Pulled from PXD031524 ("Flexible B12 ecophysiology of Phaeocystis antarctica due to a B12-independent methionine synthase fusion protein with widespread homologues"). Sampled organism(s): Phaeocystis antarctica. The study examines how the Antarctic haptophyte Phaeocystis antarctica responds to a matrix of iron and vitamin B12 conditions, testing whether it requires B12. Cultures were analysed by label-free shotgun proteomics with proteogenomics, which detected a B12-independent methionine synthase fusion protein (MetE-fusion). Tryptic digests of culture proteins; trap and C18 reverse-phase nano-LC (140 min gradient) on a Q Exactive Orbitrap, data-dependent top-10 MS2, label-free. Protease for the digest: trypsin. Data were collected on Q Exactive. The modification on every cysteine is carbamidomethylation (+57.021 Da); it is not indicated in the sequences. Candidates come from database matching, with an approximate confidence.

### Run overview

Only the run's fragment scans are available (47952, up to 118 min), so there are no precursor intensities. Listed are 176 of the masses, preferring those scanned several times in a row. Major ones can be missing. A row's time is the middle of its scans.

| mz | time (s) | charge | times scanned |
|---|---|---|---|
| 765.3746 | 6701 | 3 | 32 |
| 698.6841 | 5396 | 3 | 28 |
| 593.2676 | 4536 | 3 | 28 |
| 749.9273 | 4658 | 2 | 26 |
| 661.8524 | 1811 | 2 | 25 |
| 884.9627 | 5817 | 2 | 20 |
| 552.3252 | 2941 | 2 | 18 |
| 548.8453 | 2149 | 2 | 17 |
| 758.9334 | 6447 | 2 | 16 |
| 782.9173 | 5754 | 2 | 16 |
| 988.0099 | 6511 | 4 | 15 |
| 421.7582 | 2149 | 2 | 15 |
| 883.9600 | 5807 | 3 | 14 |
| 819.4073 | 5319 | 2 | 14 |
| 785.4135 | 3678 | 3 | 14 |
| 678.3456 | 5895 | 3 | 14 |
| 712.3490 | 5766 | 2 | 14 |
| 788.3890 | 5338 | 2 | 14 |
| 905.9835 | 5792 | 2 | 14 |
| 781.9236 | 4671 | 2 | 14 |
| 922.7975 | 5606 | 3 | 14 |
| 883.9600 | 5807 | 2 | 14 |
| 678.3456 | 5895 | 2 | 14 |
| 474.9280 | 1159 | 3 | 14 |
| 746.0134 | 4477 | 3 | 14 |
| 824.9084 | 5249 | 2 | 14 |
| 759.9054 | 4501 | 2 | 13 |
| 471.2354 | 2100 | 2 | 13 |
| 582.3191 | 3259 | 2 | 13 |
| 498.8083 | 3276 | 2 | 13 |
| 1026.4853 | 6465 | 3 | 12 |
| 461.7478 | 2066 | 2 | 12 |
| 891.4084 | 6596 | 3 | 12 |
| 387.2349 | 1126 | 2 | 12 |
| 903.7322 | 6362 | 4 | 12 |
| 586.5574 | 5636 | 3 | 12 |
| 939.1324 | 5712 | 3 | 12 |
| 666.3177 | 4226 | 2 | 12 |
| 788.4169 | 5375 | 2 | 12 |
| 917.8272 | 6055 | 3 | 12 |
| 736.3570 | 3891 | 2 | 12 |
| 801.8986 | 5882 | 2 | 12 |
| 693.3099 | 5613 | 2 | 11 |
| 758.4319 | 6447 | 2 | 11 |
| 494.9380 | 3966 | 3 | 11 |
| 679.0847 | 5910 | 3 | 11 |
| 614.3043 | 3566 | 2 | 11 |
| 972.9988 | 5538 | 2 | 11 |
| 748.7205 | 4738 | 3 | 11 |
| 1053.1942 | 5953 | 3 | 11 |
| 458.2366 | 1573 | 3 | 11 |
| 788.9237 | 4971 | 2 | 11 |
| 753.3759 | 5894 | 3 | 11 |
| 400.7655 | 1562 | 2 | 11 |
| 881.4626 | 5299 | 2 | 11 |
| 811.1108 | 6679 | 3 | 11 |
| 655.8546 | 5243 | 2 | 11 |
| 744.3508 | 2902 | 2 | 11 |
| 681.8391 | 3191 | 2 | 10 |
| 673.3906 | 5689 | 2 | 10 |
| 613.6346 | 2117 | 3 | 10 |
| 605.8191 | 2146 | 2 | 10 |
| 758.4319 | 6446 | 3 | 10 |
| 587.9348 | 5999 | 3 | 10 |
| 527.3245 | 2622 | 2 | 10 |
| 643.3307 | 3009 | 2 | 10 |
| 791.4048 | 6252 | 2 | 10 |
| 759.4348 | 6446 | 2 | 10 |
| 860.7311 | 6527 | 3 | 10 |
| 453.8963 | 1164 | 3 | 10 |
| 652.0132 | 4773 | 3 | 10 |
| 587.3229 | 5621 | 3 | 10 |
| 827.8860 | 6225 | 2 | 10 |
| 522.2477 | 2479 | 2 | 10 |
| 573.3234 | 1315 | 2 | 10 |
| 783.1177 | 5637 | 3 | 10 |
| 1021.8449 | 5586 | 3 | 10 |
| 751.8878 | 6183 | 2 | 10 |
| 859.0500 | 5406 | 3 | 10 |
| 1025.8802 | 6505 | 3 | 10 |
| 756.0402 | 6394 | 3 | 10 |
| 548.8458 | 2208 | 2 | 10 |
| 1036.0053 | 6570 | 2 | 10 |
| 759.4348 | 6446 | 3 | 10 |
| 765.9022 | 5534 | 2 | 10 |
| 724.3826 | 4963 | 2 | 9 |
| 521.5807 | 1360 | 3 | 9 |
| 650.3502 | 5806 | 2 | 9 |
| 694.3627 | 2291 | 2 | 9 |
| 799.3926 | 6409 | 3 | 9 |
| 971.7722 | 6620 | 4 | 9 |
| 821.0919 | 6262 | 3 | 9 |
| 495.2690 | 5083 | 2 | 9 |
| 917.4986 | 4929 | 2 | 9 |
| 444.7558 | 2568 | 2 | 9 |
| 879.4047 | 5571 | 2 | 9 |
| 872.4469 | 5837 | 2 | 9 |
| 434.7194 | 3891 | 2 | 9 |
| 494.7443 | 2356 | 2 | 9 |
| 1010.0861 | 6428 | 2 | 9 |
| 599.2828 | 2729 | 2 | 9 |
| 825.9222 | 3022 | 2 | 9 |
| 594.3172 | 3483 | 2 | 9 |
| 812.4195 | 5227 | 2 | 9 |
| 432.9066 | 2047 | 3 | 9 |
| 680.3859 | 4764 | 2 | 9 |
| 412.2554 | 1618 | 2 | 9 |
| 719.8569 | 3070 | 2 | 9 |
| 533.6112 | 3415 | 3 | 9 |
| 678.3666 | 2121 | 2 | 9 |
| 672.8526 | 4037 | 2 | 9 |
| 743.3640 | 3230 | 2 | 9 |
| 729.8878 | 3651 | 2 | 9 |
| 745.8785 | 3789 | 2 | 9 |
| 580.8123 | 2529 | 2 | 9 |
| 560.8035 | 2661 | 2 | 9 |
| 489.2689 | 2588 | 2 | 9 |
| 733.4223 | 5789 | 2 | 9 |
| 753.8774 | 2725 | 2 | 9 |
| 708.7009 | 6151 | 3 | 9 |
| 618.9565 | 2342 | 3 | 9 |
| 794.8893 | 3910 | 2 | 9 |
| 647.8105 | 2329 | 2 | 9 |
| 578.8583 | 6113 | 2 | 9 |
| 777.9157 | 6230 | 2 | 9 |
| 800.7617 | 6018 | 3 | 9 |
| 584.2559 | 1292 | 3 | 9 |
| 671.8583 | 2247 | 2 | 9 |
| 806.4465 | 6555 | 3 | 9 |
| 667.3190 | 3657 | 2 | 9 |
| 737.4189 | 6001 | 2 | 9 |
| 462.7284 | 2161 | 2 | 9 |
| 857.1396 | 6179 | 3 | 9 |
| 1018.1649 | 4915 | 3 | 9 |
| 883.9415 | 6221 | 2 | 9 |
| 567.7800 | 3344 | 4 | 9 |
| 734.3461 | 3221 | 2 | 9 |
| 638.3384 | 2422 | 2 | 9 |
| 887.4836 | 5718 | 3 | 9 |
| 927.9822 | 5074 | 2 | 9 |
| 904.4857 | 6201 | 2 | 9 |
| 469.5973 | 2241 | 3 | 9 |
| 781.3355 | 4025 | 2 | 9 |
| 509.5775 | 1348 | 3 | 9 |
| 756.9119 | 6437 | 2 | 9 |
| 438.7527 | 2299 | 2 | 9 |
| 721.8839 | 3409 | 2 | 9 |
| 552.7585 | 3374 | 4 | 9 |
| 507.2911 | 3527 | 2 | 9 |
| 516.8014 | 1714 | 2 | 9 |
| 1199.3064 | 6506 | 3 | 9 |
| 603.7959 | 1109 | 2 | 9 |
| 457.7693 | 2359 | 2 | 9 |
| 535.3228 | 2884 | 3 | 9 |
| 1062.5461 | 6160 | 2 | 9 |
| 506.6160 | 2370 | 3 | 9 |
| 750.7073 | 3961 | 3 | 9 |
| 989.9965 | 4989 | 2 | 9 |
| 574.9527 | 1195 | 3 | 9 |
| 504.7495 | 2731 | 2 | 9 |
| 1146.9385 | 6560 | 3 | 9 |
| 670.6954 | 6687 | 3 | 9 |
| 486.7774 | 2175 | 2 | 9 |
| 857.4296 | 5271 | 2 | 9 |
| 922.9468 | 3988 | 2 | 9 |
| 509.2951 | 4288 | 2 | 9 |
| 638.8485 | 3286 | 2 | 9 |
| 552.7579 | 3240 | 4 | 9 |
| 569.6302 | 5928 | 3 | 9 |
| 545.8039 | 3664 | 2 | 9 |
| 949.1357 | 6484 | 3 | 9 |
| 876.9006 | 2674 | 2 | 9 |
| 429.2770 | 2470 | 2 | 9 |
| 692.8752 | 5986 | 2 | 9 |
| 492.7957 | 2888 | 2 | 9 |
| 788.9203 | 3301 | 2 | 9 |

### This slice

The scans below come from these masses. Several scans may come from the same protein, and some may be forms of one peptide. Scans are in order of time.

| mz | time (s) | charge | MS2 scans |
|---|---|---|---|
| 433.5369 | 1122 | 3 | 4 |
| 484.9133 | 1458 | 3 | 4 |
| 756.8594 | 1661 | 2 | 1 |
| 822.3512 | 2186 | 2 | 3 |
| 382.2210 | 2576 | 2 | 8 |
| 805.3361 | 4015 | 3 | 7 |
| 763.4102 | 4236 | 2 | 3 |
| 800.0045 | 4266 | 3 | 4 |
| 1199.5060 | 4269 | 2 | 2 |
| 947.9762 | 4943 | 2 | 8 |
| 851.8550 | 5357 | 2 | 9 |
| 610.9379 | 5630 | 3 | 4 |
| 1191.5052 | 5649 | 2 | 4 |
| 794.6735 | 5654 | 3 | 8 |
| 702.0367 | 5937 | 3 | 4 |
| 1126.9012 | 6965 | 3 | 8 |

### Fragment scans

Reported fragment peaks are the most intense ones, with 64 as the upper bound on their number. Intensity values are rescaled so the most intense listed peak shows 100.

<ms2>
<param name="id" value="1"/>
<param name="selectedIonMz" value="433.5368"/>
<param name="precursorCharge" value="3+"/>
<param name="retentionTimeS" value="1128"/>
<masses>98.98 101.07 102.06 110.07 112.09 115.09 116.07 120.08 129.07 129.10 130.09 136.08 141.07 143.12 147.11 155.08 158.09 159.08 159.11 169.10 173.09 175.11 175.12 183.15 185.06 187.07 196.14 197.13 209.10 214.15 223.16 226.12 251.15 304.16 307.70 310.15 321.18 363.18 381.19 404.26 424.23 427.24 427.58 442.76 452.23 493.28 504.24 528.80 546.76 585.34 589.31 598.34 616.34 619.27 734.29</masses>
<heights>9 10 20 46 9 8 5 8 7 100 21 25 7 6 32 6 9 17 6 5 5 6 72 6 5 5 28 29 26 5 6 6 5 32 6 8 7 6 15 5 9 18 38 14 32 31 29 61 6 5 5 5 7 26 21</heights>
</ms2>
Putative IDs:
- AHTAAIDDAEER | 0.99
From: eIF3a PCI domain-containing protein (PANT1444_LOCUS7177, A0A7S0EDE4)
Assigned peaks:
* 175.12 = y1+
* 110.07 = imm H
* 452.23 = b5+
* 304.16 = y2+
* 504.24 = y4+
* 209.10 = b2+
* 619.27 = y5+
* 734.29 = y6+
* 102.06 = imm E
* 381.19 = b4+
* 158.09 = y1-NH3+
* 112.09 = imm R-NH3
* 424.23 = a5+
* 310.15 = b3+
* 363.18 = b4-H2O+

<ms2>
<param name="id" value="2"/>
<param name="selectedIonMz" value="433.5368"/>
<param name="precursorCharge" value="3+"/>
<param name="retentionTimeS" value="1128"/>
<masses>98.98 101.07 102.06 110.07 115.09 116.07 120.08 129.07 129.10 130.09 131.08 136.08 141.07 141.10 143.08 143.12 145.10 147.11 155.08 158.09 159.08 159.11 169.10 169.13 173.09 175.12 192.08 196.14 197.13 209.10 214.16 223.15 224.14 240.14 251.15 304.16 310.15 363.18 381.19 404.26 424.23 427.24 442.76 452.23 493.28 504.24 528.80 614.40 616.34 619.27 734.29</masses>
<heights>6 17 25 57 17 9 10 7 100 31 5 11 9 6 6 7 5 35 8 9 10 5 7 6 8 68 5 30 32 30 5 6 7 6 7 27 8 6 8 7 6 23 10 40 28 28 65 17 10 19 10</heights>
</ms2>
The same precursor as scan 1 and at about the same time. Recurring here: scan 1's b3+, b4+, b5+, y1+, y2+, y4+, y5+ and y6+.
Putative IDs:
- AHTAAIDDAEER | 0.99
From: eIF3a PCI domain-containing protein (PANT1444_LOCUS7177, A0A7S0EDE4)
Assigned peaks:
* 175.12 = y1+
* 110.07 = imm H
* 452.23 = b5+
* 209.10 = b2+
* 504.24 = y4+
* 304.16 = y2+
* 102.06 = imm E
* 619.27 = y5+
* 734.29 = y6+
* 158.09 = y1-NH3+
* 381.19 = b4+
* 310.15 = b3+
* 363.18 = b4-H2O+

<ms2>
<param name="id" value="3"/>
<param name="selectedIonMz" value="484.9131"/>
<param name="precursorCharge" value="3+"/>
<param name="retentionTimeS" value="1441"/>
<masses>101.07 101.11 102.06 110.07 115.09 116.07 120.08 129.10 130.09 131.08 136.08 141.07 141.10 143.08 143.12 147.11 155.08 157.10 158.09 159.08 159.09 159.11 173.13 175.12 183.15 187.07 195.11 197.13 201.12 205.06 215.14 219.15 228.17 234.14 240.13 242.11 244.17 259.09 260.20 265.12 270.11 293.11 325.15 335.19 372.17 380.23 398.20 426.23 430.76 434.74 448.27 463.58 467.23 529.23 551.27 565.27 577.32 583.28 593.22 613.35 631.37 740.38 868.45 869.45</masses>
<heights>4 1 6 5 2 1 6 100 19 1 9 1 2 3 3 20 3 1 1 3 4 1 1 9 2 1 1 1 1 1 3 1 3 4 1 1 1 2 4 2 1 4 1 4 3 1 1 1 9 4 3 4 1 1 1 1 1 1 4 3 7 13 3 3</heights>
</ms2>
Putative IDs:
- M(diox)GEKDTKEEILK | 0.35
From: EF-hand domain-containing protein (PANT1444_LOCUS20961, A0A7S0I581), if the peptide is right
Assigned peaks:
* 129.10 = y1-H2O+
* 147.11 = y1+
* 130.09 = y1-NH3+
* 430.76 = y7++
* 631.37 = y5+
* 102.06 = imm E
* 260.20 = y2+
* 593.22 = b5+
* 372.17 = internal-EEI
* 613.35 = y5-H2O+
* 380.23 = y6++
* 101.11 = imm K

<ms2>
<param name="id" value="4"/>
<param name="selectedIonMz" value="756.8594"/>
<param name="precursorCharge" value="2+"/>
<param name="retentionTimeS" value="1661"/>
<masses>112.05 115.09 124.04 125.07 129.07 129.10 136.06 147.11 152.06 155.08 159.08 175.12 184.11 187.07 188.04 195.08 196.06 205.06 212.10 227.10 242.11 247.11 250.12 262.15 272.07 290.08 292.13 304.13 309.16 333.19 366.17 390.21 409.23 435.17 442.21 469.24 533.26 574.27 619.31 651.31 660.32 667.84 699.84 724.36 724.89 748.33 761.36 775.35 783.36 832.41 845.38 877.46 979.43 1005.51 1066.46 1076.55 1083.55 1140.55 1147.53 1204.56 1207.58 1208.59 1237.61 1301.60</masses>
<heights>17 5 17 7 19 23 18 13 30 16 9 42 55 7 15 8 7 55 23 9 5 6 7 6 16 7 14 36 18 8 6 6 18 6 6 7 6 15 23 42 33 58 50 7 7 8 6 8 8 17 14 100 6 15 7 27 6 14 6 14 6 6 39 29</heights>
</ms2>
Putative IDs:
- NPPGPEEM(ox)QALASR | 0.99
From: eIF3a PCI domain-containing protein (PANT1444_LOCUS7177, A0A7S0EDE4)
Assigned peaks:
* 667.84 = y13-CH4SO++
* 184.11 = a2+
* 699.84 = y13++
* 651.31 = y12++
* 175.12 = y1+
* 1237.61 = y12-CH4SO+
* 1301.60 = y12+
* 212.10 = b2+
* 619.31 = y12-CH4SO++
* 309.16 = b3+
* 574.27 = y10++
* 292.13 = b3-NH3+
* 1204.56 = y11+
* 748.33 = precursor-NH3++
* 333.19 = y3+
* 195.08 = b2-NH3+
* 262.15 = y2+
* 366.17 = b4+
* 1147.53 = y10+
* 1083.55 = y10-CH4SO+
Probably mixed in: GM(ox)VMAQPGSINPHR (2+), giving b2+ 205.06, b3+ 304.13, y3+ 409.23, b4+ 435.17, y8+ 877.46

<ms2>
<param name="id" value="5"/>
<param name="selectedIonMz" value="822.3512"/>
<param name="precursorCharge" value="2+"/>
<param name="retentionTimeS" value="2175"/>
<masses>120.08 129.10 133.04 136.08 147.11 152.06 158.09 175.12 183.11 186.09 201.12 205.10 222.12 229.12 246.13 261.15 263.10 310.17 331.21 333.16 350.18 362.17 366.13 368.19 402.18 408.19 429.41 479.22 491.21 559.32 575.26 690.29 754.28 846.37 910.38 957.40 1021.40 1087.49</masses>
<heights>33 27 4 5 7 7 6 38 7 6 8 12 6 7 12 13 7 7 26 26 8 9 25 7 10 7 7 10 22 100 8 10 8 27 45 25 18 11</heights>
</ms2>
Putative IDs:
- FGQCLQGVDCAM(ox)NK | 0.99
From: DUF305 domain-containing protein (PANT1444_LOCUS1969, A0A7S0E333)
Assigned peaks:
* 910.38 = y8+
* 120.08 = imm F
* 129.10 = y1-H2O+
* 846.37 = y8-CH4SO+
* 333.16 = b3+
* 1021.40 = y9-NH3+
* 261.15 = y2+
* 205.10 = b2+
* 690.29 = y6-CH4SO+
* 479.22 = y4+
* 402.18 = internal-QCL
* 575.26 = y5-CH4SO+
* 754.28 = y6+
* 408.19 = y3+
* 147.11 = y1+
* 133.04 = imm C(cam)

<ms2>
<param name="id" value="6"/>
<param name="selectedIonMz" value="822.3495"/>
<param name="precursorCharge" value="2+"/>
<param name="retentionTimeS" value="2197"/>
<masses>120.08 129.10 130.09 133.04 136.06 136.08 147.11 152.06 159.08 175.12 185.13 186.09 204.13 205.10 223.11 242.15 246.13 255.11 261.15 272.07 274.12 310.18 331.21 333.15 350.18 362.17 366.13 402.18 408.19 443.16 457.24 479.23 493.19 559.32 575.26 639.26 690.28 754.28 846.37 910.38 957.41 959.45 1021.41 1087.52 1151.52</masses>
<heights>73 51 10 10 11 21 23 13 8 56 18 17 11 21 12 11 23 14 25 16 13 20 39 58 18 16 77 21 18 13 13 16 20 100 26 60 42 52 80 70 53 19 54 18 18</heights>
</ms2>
Same precursor as scan 5 and at about the same time. Shared peaks include that scan's b2+, b3+, y1+, y2+, y3+, y4+, y6+ and y8+.
Putative IDs:
- FGQCLQGVDCAM(ox)NK | 0.99
From: DUF305 domain-containing protein (PANT1444_LOCUS1969, A0A7S0E333)
Assigned peaks:
* 120.08 = imm F
* 910.38 = y8+
* 639.26 = y5+
* 333.15 = b3+
* 1021.41 = y9-NH3+
* 754.28 = y6+
* 129.10 = y1-H2O+
* 690.28 = y6-CH4SO+
* 575.26 = y5-CH4SO+
* 261.15 = y2+
* 147.11 = y1+
* 205.10 = b2+
* 402.18 = internal-QCL
* 493.19 = b4+
* 1087.52 = y10-CH4SO+
* 1151.52 = y10+
* 408.19 = y3+
* 479.23 = y4+
* 133.04 = imm C(cam)
* 130.09 = y1-NH3+

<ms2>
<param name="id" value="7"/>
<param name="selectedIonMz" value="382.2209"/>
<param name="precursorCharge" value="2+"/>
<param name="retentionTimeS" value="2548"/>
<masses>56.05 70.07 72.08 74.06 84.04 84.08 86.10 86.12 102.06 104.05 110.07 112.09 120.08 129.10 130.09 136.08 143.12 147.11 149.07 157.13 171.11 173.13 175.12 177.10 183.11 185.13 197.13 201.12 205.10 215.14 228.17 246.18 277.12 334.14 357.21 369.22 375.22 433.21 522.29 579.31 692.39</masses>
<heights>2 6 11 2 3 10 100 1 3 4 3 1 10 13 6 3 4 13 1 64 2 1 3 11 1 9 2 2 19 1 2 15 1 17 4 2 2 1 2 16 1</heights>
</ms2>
Putative IDs:
- ALGFEVK | 0.99
From: EF-hand domain-containing protein (PANT1444_LOCUS20961, A0A7S0I581)
Assigned peaks:
* 86.10 = imm L/I
* 157.13 = a2+
* 205.10 = internal-GF
* 334.14 = internal-GFE
* 579.31 = y5+
* 246.18 = y2+
* 129.10 = y1-H2O+
* 147.11 = y1+
* 72.08 = imm V
* 177.10 = internal-GF-CO
* 120.08 = imm F
* 84.08 = imm K-NH3
* 185.13 = b2+
* 130.09 = y1-NH3+
* 143.12 = internal-LG-CO
* 357.21 = y3-H2O+
* 102.06 = imm E
* 84.04 = imm E-H2O
* 228.17 = y2-H2O+
* 375.22 = y3+
* 522.29 = y4+
* 171.11 = internal-LG
* 433.21 = internal-GFEV
* 277.12 = internal-FE
* 692.39 = y6+

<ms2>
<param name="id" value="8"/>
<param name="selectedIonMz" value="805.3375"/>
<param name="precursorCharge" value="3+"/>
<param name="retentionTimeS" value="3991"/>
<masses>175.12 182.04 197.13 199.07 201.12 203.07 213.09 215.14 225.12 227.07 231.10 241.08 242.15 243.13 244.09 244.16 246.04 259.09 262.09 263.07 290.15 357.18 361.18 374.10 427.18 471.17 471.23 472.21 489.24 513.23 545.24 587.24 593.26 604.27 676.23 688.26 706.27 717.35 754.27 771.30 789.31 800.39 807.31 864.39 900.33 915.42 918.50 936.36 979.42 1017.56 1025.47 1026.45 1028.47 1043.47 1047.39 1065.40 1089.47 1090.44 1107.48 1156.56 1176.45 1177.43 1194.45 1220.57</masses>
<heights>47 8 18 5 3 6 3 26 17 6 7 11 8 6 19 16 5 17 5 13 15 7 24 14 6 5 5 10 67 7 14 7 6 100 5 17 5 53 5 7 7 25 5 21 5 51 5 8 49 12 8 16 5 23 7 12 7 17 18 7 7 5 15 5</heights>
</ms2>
Putative IDs:
- ELGENM(diox)TEEELQDM(ox)IDQADR | 0.85
From: EF-hand domain-containing protein (PANT1444_LOCUS20961, A0A7S0I581)
Assigned peaks:
* 604.27 = y5+
* 489.24 = y4+
* 717.35 = y6+
* 915.42 = y8-CH4SO+
* 979.42 = y8+
* 175.12 = y1+
* 215.14 = a2+
* 800.39 = y7-CH4SO+
* 361.18 = y3+
* 1043.47 = y9-CH4SO+
* 864.39 = y7+
* 244.09 = internal-EN
* 1107.48 = y9+
* 259.09 = internal-EE
* 1090.44 = y9-NH3+
* 225.12 = b2-H2O+
* 688.26 = b6-H2O+
* 290.15 = y2+
* 1194.45 = b10+
* 545.24 = y9-H2O++
* 263.07 = internal-DM(ox)
* 1065.40 = b9+
* 241.08 = internal-EE-H2O
* 472.21 = y4-NH3+
* 242.15 = internal-LQ
* 936.36 = b8+
* 1176.45 = b10-H2O+
* 789.31 = b7-H2O+
* 357.18 = internal-LQD
* 1089.47 = y9-H2O+
* 231.10 = internal-TE
* 1047.39 = b9-H2O+
* 1156.56 = y10-CH4SO+
* 587.24 = y5-NH3+
* 243.13 = b2+
* 807.31 = b7+
* 706.27 = b6+
* 471.23 = y4-H2O+
* 213.09 = internal-TE-H2O

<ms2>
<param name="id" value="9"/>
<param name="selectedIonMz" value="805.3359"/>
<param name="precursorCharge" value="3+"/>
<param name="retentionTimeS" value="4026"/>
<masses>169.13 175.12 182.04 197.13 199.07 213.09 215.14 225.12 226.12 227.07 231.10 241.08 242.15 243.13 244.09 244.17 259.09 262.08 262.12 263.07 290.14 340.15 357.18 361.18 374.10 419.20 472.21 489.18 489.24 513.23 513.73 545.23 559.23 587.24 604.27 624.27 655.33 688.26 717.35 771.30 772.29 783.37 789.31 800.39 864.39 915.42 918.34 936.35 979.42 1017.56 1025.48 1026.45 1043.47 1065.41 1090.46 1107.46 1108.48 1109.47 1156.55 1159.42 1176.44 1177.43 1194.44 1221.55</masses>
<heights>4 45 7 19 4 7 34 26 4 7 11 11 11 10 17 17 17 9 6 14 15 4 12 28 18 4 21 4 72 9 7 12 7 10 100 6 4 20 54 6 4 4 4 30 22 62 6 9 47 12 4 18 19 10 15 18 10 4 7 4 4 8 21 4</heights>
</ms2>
The same precursor as scan 8. Shared peaks include scan 8's y2+, y3+, y4+, y5+, y6+, y7+, y8+ and y9+.
Putative IDs:
- ELGENM(diox)TEEELQDM(ox)IDQADR | 0.85
From: EF-hand domain-containing protein (PANT1444_LOCUS20961, A0A7S0I581)
Assigned peaks:
* 604.27 = y5+
* 489.24 = y4+
* 915.42 = y8-CH4SO+
* 717.35 = y6+
* 979.42 = y8+
* 175.12 = y1+
* 215.14 = a2+
* 800.39 = y7-CH4SO+
* 361.18 = y3+
* 225.12 = b2-H2O+
* 864.39 = y7+
* 472.21 = y4-NH3+
* 1194.44 = b10+
* 688.26 = b6-H2O+
* 1043.47 = y9-CH4SO+
* 1107.46 = y9+
* 244.09 = internal-EN
* 259.09 = internal-EE
* 290.14 = y2+
* 263.07 = internal-DM(ox)
* 545.23 = y9-H2O++
* 357.18 = internal-LQD
* 241.08 = internal-EE-H2O
* 242.15 = internal-LQ
* 231.10 = internal-TE
* 243.13 = b2+
* 587.24 = y5-NH3+
* 1065.41 = b9+
* 936.35 = b8+
* 1177.43 = b10-NH3+
* 1156.55 = y10-CH4SO+
* 213.09 = internal-TE-H2O
* 918.34 = b8-H2O+
* 489.18 = internal-TEEE
* 789.31 = b7-H2O+
* 1176.44 = b10-H2O+

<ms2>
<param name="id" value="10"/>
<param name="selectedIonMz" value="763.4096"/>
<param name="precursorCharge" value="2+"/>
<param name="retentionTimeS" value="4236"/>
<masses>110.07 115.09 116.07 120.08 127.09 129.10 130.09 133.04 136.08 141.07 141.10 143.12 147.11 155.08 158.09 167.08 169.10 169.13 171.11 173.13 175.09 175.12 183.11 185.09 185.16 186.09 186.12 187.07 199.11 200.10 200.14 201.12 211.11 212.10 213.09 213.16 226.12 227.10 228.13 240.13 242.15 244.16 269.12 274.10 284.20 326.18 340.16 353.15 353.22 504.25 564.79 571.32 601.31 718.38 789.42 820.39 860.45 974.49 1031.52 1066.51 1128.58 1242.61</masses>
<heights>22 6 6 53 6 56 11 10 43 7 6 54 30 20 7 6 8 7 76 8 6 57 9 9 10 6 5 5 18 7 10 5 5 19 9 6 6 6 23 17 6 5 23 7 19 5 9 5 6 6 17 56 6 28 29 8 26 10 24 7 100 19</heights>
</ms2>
Putative IDs:
- AVLNPGNAAFPALDR | 0.99
From: Clp R domain-containing protein (PANT1444_LOCUS13541, A0A7S0HT39)
Assigned peaks:
* 1128.58 = y11+
* 171.11 = b2+
* 175.12 = y1+
* 571.32 = y5+
* 143.12 = a2+
* 120.08 = imm F
* 789.42 = y7+
* 718.38 = y6+
* 860.45 = y8+
* 1031.52 = y10+
* 269.12 = internal-NPG
* 228.13 = internal-LN
* 155.08 = internal-PG
* 212.10 = internal-NP
* 284.20 = b3+
* 1242.61 = y12+
* 564.79 = y11++
* 974.49 = y9+
* 200.14 = internal-LN-CO
* 185.16 = internal-VL-CO
* 340.16 = internal-PGNA
* 169.10 = internal-PA
* 158.09 = y1-NH3+
* 213.16 = internal-VL
* 141.10 = internal-PA-CO
* 186.09 = internal-NA
* 127.09 = internal-PG-CO

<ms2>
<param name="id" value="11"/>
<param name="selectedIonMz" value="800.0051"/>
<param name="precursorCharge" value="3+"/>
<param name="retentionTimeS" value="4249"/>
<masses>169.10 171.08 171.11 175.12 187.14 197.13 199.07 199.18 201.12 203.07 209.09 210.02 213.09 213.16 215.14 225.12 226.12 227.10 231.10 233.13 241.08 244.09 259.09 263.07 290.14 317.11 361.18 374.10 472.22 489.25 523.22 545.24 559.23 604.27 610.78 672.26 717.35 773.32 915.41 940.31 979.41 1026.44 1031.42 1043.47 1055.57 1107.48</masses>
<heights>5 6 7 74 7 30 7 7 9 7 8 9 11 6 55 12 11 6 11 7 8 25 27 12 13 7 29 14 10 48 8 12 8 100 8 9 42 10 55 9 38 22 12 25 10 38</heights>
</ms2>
Relative to scan 9, the neutral mass is about 15.99 Da lighter. The peaks in common include scan 9's y1+, y2+, y3+, y4+, y5+, y6+, y8+ and y9+.
Putative IDs:
- ELGENM(ox)TEEELQDM(ox)IDQADR | 0.90
From: EF-hand domain-containing protein (PANT1444_LOCUS20961, A0A7S0I581)
Assigned peaks:
* 604.27 = y5+
* 175.12 = y1+
* 915.41 = y8-CH4SO+
* 215.14 = a2+
* 489.25 = y4+
* 717.35 = y6+
* 979.41 = y8+
* 1107.48 = y9+
* 361.18 = y3+
* 259.09 = internal-EE
* 244.09 = internal-EN
* 1043.47 = y9-CH4SO+
* 290.14 = y2+
* 225.12 = b2-H2O+
* 545.24 = y9-H2O++
* 263.07 = internal-DM(ox)
* 213.09 = internal-TE-H2O
* 231.10 = internal-TE
* 472.22 = y4-NH3+
* 773.32 = b7-H2O+
* 672.26 = b6-H2O+
* 610.78 = y10++
* 241.08 = internal-EE-H2O
* 171.11 = internal-LG

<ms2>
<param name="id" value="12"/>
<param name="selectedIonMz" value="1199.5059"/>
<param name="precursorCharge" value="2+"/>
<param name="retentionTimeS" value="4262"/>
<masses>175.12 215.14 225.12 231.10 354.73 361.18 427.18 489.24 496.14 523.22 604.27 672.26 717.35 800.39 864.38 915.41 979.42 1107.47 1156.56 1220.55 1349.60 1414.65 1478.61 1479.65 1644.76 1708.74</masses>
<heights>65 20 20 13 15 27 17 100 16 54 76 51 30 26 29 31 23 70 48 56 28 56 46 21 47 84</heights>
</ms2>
Same neutral mass as scan 11, in a different charge state and at about the same time. The peaks in common include that scan's y1+, y3+, y4+, y5+, y6+, y8+ and y9+.
Putative IDs:
- ELGENM(ox)TEEELQDM(ox)IDQADR | 0.99
From: EF-hand domain-containing protein (PANT1444_LOCUS20961, A0A7S0I581)
Assigned peaks:
* 489.24 = y4+
* 1708.74 = y14+
* 604.27 = y5+
* 1107.47 = y9+
* 175.12 = y1+
* 1414.65 = y12-CH4SO+
* 1220.55 = y10+
* 672.26 = b6-H2O+
* 1156.56 = y10-CH4SO+
* 717.35 = y6+
* 864.38 = y7+
* 1349.60 = y11+
* 361.18 = y3+
* 800.39 = y7-CH4SO+
* 979.42 = y8+
* 215.14 = a2+
* 225.12 = b2-H2O+
* 231.10 = internal-TE

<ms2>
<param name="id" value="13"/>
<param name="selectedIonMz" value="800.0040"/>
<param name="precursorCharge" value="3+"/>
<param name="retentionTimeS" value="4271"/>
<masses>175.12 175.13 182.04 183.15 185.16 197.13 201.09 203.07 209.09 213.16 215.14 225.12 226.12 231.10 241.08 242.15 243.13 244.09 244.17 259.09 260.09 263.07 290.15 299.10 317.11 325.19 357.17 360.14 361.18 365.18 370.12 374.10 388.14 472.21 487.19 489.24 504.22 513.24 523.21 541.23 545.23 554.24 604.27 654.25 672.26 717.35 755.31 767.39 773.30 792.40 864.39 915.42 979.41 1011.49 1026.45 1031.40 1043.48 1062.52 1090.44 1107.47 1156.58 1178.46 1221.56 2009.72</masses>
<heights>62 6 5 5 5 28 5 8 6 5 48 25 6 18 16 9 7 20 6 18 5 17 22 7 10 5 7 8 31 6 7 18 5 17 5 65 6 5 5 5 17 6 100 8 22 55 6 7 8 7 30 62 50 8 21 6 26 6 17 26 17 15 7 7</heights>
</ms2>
The same precursor as scan 11 and at about the same time. Shared peaks include that scan's y1+, y2+, y3+, y4+, y5+, y6+, y8+ and y9+.
Putative IDs:
- ELGENM(ox)TEEELQDM(ox)IDQADR | 0.99
From: EF-hand domain-containing protein (PANT1444_LOCUS20961, A0A7S0I581)
Assigned peaks:
* 604.27 = y5+
* 489.24 = y4+
* 175.12 = y1+
* 915.42 = y8-CH4SO+
* 717.35 = y6+
* 979.41 = y8+
* 215.14 = a2+
* 361.18 = y3+
* 864.39 = y7+
* 1107.47 = y9+
* 1043.48 = y9-CH4SO+
* 225.12 = b2-H2O+
* 672.26 = b6-H2O+
* 290.15 = y2+
* 244.09 = internal-EN
* 259.09 = internal-EE
* 231.10 = internal-TE
* 263.07 = internal-DM(ox)
* 545.23 = y9-H2O++
* 472.21 = y4-NH3+
* 1090.44 = y9-NH3+
* 241.08 = internal-EE-H2O
* 1178.46 = b10+
* 242.15 = internal-LQ
* 360.14 = internal-TEE
* 357.17 = internal-LQD
* 370.12 = internal-EEE-H2O
* 243.13 = b2+
* 1031.40 = b9-H2O+
* 554.24 = y9++
* 388.14 = internal-EEE

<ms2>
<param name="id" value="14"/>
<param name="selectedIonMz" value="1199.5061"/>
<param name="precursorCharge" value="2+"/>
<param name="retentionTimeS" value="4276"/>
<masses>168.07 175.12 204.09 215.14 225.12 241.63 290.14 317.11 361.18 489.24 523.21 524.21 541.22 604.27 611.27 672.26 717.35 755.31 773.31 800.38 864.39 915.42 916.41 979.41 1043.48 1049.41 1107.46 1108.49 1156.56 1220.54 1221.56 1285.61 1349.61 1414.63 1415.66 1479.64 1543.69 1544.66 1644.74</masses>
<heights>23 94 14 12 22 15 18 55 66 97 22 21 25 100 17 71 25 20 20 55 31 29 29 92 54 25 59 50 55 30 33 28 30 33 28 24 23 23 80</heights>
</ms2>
The same precursor as scan 12 and at about the same time. The peaks in common include scan 12's y4+, y5+, y6+, y7+, y8+, y9+, y10+ and y11+.
Putative IDs:
- ELGENM(ox)TEEELQDM(ox)IDQADR | 0.99
From: EF-hand domain-containing protein (PANT1444_LOCUS20961, A0A7S0I581)
Assigned peaks:
* 604.27 = y5+
* 489.24 = y4+
* 175.12 = y1+
* 979.41 = y8+
* 1644.74 = y14-CH4SO+
* 672.26 = b6-H2O+
* 361.18 = y3+
* 1107.46 = y9+
* 800.38 = y7-CH4SO+
* 1156.56 = y10-CH4SO+
* 1414.63 = y12-CH4SO+
* 864.39 = y7+
* 1349.61 = y11+
* 1220.54 = y10+
* 915.42 = y8-CH4SO+
* 717.35 = y6+
* 1049.41 = b9+
* 1543.69 = y13-CH4SO+
* 225.12 = b2-H2O+
* 773.31 = b7-H2O+
* 290.14 = y2+
* 215.14 = a2+

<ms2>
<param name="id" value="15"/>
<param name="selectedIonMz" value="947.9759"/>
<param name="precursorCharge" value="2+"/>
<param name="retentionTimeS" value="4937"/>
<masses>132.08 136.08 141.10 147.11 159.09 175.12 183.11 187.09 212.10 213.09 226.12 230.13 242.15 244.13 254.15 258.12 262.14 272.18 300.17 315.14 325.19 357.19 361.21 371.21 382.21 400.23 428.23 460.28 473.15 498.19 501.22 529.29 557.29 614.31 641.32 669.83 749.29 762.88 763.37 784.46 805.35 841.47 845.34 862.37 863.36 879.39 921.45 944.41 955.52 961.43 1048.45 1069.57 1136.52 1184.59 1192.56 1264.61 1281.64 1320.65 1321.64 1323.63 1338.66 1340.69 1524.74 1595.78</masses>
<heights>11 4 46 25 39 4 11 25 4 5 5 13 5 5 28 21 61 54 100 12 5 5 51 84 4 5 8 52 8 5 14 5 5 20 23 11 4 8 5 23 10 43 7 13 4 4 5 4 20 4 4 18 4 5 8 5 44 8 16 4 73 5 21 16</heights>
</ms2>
Putative IDs:
- IWAWGPDNNGPNIVVDK | 0.99
From: Tr-type G domain-containing protein (PANT1444_LOCUS1157, A0A7S0E0A0)
Assigned peaks:
* 300.17 = b2+
* 371.21 = b3+
* 1338.66 = y13+
* 262.14 = y2+
* 272.18 = a2+
* 460.28 = y4+
* 361.21 = y3+
* 1281.64 = y12+
* 841.47 = y8+
* 159.09 = imm W
* 147.11 = y1+
* 784.46 = y7+
* 641.32 = y12++
* 1524.74 = y14+
* 258.12 = internal-WA
* 614.31 = b5+
* 955.52 = y9+
* 1069.57 = y10+
* 1321.64 = y13-NH3+
* 1595.78 = y15+
* 501.22 = internal-WAWG
* 230.13 = internal-WA-CO
* 315.14 = internal-AWG
* 669.83 = y13++
* 1320.65 = y13-H2O+
* 213.09 = internal-PD
* 325.19 = internal-PNI
* 1264.61 = y12-NH3+
* 1184.59 = y11+
* 529.29 = a4+
* 244.13 = y2-H2O+
* 498.19 = internal-PDNNG
* 557.29 = b4+
* 212.10 = internal-PN
* 382.21 = internal-GPNI

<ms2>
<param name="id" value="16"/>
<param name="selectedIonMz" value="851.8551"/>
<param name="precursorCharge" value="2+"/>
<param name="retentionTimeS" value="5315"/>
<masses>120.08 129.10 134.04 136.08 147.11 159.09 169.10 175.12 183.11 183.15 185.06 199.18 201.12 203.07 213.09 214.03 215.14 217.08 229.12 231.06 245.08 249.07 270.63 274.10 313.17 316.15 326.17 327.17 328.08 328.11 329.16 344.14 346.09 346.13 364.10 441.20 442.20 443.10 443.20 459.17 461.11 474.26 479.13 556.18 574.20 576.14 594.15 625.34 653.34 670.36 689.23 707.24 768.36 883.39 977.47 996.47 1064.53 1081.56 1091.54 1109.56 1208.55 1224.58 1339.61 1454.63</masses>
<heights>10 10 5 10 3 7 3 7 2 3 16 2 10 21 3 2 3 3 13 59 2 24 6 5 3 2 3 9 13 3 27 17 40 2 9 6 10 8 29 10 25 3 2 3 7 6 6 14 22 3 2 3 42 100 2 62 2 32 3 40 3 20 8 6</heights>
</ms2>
Putative IDs:
- RGDNPLDDLLDDDDD | 0.99
From: EF-hand domain-containing protein (PANT1444_LOCUS20961, A0A7S0I581)
Assigned peaks:
* 883.39 = b8+
* 996.47 = b9+
* 231.06 = y2-H2O+
* 768.36 = b7+
* 346.09 = y3-H2O+
* 1109.56 = b10+
* 1081.56 = a10+
* 443.20 = b4+
* 329.16 = b3+
* 461.11 = y4-H2O+
* 249.07 = y2+
* 653.34 = b6+
* 1224.58 = b11+
* 344.14 = internal-LDD
* 625.34 = a6+
* 229.12 = internal-LD
* 201.12 = internal-LD-CO
* 459.17 = internal-LDDD
* 442.20 = b8++
* 364.10 = y3+
* 1339.61 = b12+
* 576.14 = y5-H2O+
* 1454.63 = b13+
* 441.20 = internal-PLDD
* 594.15 = y5+
* 134.04 = y1+
* 1091.54 = b10-H2O+
* 326.17 = internal-PLD
* 479.13 = y4+
* 689.23 = y6-H2O+

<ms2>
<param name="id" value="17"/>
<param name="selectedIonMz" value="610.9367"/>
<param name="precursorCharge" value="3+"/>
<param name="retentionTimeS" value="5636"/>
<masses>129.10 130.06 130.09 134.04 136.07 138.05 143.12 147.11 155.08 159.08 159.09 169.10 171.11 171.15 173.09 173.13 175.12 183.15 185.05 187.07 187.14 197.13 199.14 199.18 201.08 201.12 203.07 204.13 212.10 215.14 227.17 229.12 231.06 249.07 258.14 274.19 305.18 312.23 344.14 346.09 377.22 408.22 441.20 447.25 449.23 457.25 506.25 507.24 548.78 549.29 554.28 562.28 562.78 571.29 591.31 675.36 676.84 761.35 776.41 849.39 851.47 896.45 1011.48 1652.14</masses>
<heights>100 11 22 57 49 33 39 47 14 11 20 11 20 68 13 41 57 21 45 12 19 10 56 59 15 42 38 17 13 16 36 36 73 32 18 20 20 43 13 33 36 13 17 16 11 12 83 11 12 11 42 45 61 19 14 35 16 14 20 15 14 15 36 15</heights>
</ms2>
Compared with scan 16, the neutral mass is about 128.09 Da heavier. The peaks in common include scan 16's y1+ and y2+. Moved by the same mass, divided by the ion's charge: that scan's b3+ to 457.25 (b4+ here), b4+ to 571.29 (b5+ here), b7+ to 896.45 (b8+ here), b8+ to 1011.48 (b9+ here), b8++ to 506.25 (b9++ here).
Putative IDs:
- KRGDNPLDDLLDDDDD | 0.99
From: EF-hand domain-containing protein (PANT1444_LOCUS20961, A0A7S0I581)
Assigned peaks:
* 506.25 = b9++
* 231.06 = y2-H2O+
* 562.78 = b10++
* 134.04 = y1+
* 554.28 = internal-PLDDL
* 1011.48 = b9+
* 346.09 = y3-H2O+
* 249.07 = y2+
* 571.29 = b5+
* 441.20 = internal-PLDD
* 676.84 = b12++
* 849.39 = b15++
* 896.45 = b8+
* 344.14 = internal-LDD
* 457.25 = b4+

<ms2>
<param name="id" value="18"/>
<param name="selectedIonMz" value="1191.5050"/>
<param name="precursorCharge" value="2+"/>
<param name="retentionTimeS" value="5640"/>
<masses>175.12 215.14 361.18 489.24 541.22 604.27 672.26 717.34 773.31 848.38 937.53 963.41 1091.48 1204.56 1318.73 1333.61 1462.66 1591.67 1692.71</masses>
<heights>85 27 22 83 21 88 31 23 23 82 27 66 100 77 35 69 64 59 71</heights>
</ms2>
Relative to scan 13, this peptide measures about 15.99 Da lighter. Shared peaks include scan 13's y1+, y3+, y4+, y5+ and y6+. Shifted by that mass: that scan's y7+ to 848.38, y8+ to 963.41, y9+ to 1091.48.
Putative IDs:
- ELGENM(ox)TEEELQDMIDQADR | 0.99
From: EF-hand domain-containing protein (PANT1444_LOCUS20961, A0A7S0I581)
Assigned peaks:
* 1091.48 = y9+
* 604.27 = y5+
* 175.12 = y1+
* 489.24 = y4+
* 848.38 = y7+
* 1204.56 = y10+
* 1692.71 = y14+
* 1333.61 = y11+
* 963.41 = y8+
* 1462.66 = y12+
* 1591.67 = y13+
* 672.26 = b6-H2O+
* 215.14 = a2+
* 773.31 = b7-H2O+
* 717.34 = y6+
* 361.18 = y3+

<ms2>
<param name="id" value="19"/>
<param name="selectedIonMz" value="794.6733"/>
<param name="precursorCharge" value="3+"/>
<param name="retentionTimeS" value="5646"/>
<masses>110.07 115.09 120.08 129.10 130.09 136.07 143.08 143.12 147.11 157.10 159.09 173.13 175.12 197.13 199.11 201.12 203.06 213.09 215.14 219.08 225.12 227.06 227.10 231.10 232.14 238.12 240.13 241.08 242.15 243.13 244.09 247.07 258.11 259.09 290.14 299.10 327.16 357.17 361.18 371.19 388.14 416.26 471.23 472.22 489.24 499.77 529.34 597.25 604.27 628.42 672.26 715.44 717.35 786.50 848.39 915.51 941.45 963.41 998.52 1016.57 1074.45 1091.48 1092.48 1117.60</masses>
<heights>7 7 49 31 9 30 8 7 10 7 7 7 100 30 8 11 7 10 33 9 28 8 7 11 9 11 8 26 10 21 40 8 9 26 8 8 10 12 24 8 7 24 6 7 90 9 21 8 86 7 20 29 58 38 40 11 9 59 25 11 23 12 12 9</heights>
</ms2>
Same neutral mass as scan 18, in a different charge state and at about the same time. The peaks in common include scan 18's y1+, y3+, y4+, y5+, y6+, y7+, y8+ and y9+.
Putative IDs:
- ELGENM(ox)TEEELQDMIDQADR | 0.99
From: EF-hand domain-containing protein (PANT1444_LOCUS20961, A0A7S0I581)
Assigned peaks:
* 175.12 = y1+
* 489.24 = y4+
* 604.27 = y5+
* 963.41 = y8+
* 717.35 = y6+
* 848.39 = y7+
* 244.09 = internal-EN
* 215.14 = a2+
* 225.12 = b2-H2O+
* 259.09 = internal-EE
* 241.08 = internal-EE-H2O
* 361.18 = y3+
* 1074.45 = y9-NH3+
* 243.13 = b2+
* 672.26 = b6-H2O+
* 1092.48 = y9+ iso1
* 1091.48 = y9+
* 357.17 = internal-LQD
* 231.10 = internal-TE
* 213.09 = internal-TE-H2O
* 242.15 = internal-LQ
* 219.08 = internal-DM-CO
* 247.07 = internal-DM
* 290.14 = y2+
* 371.19 = internal-ELQ
* 472.22 = y4-NH3+
* 471.23 = y4-H2O+

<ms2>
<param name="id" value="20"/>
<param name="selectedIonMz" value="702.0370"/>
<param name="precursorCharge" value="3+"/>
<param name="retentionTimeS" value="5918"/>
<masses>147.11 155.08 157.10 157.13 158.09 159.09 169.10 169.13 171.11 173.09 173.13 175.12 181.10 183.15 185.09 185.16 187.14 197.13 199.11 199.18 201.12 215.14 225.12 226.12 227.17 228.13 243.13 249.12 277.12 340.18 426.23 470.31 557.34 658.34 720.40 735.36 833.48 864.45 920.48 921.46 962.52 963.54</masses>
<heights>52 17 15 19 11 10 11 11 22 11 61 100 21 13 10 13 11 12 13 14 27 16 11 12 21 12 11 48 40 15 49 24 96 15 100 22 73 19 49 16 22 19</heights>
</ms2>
Putative IDs:
- FEPTLNPTELELYSPVVR | 0.90
From: DUF305 domain-containing protein (PANT1444_LOCUS1969, A0A7S0E333)
Assigned peaks:
* 720.40 = y6+
* 175.12 = y1+
* 557.34 = y5+
* 833.48 = y7+
* 426.23 = internal-PTLN
* 249.12 = a2+
* 277.12 = b2+
* 470.31 = y4+
* 962.52 = y8+
* 171.11 = internal-PT-CO
* 181.10 = internal-PT-H2O
* 215.14 = internal-TL
* 157.10 = internal-SP-CO
* 199.11 = internal-PT
* 197.13 = internal-PV
* 228.13 = internal-LN
* 225.12 = internal-EL-H2O
* 187.14 = internal-TL-CO
* 243.13 = internal-EL
* 158.09 = y1-NH3+
* 169.13 = internal-PV-CO
* 185.09 = internal-SP

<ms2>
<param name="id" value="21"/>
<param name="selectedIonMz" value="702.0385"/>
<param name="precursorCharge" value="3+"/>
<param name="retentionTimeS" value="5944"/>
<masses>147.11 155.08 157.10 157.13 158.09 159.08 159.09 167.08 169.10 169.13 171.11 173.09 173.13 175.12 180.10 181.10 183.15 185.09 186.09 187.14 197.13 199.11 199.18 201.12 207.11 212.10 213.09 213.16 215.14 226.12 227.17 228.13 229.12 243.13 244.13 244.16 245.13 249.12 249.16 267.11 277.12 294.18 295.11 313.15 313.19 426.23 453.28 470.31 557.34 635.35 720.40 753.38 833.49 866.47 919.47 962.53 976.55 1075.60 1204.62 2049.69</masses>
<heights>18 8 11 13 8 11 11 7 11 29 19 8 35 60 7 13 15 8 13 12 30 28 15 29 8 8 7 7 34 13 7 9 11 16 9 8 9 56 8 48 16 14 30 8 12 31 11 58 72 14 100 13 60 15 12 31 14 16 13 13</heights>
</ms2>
The same precursor as scan 20 and at about the same time. Shared peaks include that scan's b2+, y1+, y4+, y5+, y6+, y7+ and y8+.
Putative IDs:
- FEPTLNPTELELYSPVVR | 0.90
From: DUF305 domain-containing protein (PANT1444_LOCUS1969, A0A7S0E333)
Assigned peaks:
* 720.40 = y6+
* 557.34 = y5+
* 175.12 = y1+
* 833.49 = y7+
* 470.31 = y4+
* 249.12 = a2+
* 426.23 = internal-PTLN
* 962.53 = y8+
* 277.12 = b2+
* 1075.60 = y9+
* 453.28 = y4-NH3+
* 313.15 = internal-NPT
* 158.09 = y1-NH3+

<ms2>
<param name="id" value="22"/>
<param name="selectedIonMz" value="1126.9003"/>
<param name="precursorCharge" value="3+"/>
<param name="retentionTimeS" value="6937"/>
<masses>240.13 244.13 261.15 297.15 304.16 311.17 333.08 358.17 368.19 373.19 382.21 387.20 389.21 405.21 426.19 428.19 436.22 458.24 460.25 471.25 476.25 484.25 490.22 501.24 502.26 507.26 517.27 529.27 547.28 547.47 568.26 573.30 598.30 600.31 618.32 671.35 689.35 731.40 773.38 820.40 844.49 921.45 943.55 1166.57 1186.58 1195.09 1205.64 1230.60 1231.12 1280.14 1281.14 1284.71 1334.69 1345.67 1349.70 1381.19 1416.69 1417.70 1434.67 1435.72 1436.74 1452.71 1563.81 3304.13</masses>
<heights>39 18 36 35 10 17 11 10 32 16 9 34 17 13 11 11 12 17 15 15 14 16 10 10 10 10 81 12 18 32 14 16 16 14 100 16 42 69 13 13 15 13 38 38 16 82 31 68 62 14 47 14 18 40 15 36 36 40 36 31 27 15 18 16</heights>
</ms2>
Putative IDs:
- DEIFIAMGKALDFIDPDKLSM(ox)SVVLTAMNR and a sodium ion in place of a proton (+21.982 Da), position not fixed by the fragments | 0.20
- DEIFIAMGKALDFIDPDKLSMSVVLTAM(ox)NR and a sodium ion in place of a proton (+21.982 Da), position not fixed by the fragments | 0.20
From: Amine oxidase (PANT1444_LOCUS20778, A0A7S0NFQ4), if the peptide is right
Assigned peaks under the best match:
* 618.32 = b5+
* 1195.09 = b21++
* 689.35 = b6+
* 1345.67 = y24++
* 1381.19 = y25++
* 1435.72 = b26-H2O++
* 1563.81 = y14-NH3+
* 1186.58 = b21-NH3++
* 671.35 = b6-H2O+
* 1280.14 = y23++
* 600.31 = b5-H2O+
* 820.40 = b7+
* 358.17 = b3+

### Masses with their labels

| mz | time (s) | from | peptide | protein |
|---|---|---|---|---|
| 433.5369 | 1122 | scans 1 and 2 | AHTAAIDDAEER | eIF3a PCI domain-containing protein (A0A7S0EDE4) |
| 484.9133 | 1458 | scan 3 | M(diox)GEKDTKEEILK (only a guess) | EF-hand domain-containing protein (A0A7S0I581), if the peptide is right |
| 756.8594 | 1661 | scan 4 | NPPGPEEM(ox)QALASR | eIF3a PCI domain-containing protein (A0A7S0EDE4) |
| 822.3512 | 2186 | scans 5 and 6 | FGQCLQGVDCAM(ox)NK | DUF305 domain-containing protein (A0A7S0E333) |
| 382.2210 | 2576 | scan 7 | ALGFEVK | EF-hand domain-containing protein (A0A7S0I581) |
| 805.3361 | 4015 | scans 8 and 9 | ELGENM(diox)TEEELQDM(ox)IDQADR | EF-hand domain-containing protein (A0A7S0I581) |
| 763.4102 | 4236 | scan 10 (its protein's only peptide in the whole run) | AVLNPGNAAFPALDR | Clp R domain-containing protein (A0A7S0HT39) (rests on one peptide) |
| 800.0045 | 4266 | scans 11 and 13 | ELGENM(ox)TEEELQDM(ox)IDQADR | EF-hand domain-containing protein (A0A7S0I581) |
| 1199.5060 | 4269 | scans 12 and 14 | ELGENM(ox)TEEELQDM(ox)IDQADR | EF-hand domain-containing protein (A0A7S0I581) |
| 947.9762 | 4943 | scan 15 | IWAWGPDNNGPNIVVDK | Tr-type G domain-containing protein (A0A7S0E0A0) |
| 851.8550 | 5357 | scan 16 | RGDNPLDDLLDDDDD | EF-hand domain-containing protein (A0A7S0I581) |
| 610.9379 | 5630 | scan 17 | KRGDNPLDDLLDDDDD | EF-hand domain-containing protein (A0A7S0I581) |
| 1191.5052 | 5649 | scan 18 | ELGENM(ox)TEEELQDMIDQADR | EF-hand domain-containing protein (A0A7S0I581) |
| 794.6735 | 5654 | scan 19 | ELGENM(ox)TEEELQDMIDQADR | EF-hand domain-containing protein (A0A7S0I581) |
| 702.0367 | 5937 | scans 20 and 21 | FEPTLNPTELELYSPVVR | DUF305 domain-containing protein (A0A7S0E333) |
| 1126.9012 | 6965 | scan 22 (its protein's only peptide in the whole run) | DEIFIAMGKALDFIDPDKLSM(ox)SVVLTAMNR with a sodium ion in place of a proton (+21.982 Da) (unlocalised) (only a guess) | Amine oxidase (A0A7S0NFQ4), if the peptide is right (rests on one peptide) |

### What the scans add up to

- Scans 1, 2 and 4: 2 peptides of eIF3a PCI domain-containing protein (PANT1444_LOCUS7177, A0A7S0EDE4). These scans cover residues 327-340 and 598-609 of its 956 residues.
- Scans 5, 6, 20 and 21: 2 peptides of DUF305 domain-containing protein (PANT1444_LOCUS1969, A0A7S0E333). These scans cover residues 159-176 and 214-227 of its 348 residues.
- Scans 7, 8, 9, 11, 12, 13, 14, 16, 17, 18 and 19: 4 peptides of EF-hand domain-containing protein (PANT1444_LOCUS20961, A0A7S0I581). These scans cover residues 59-65, 132-151 and 168-183 of its 183 residues. Scan 3 may belong here too.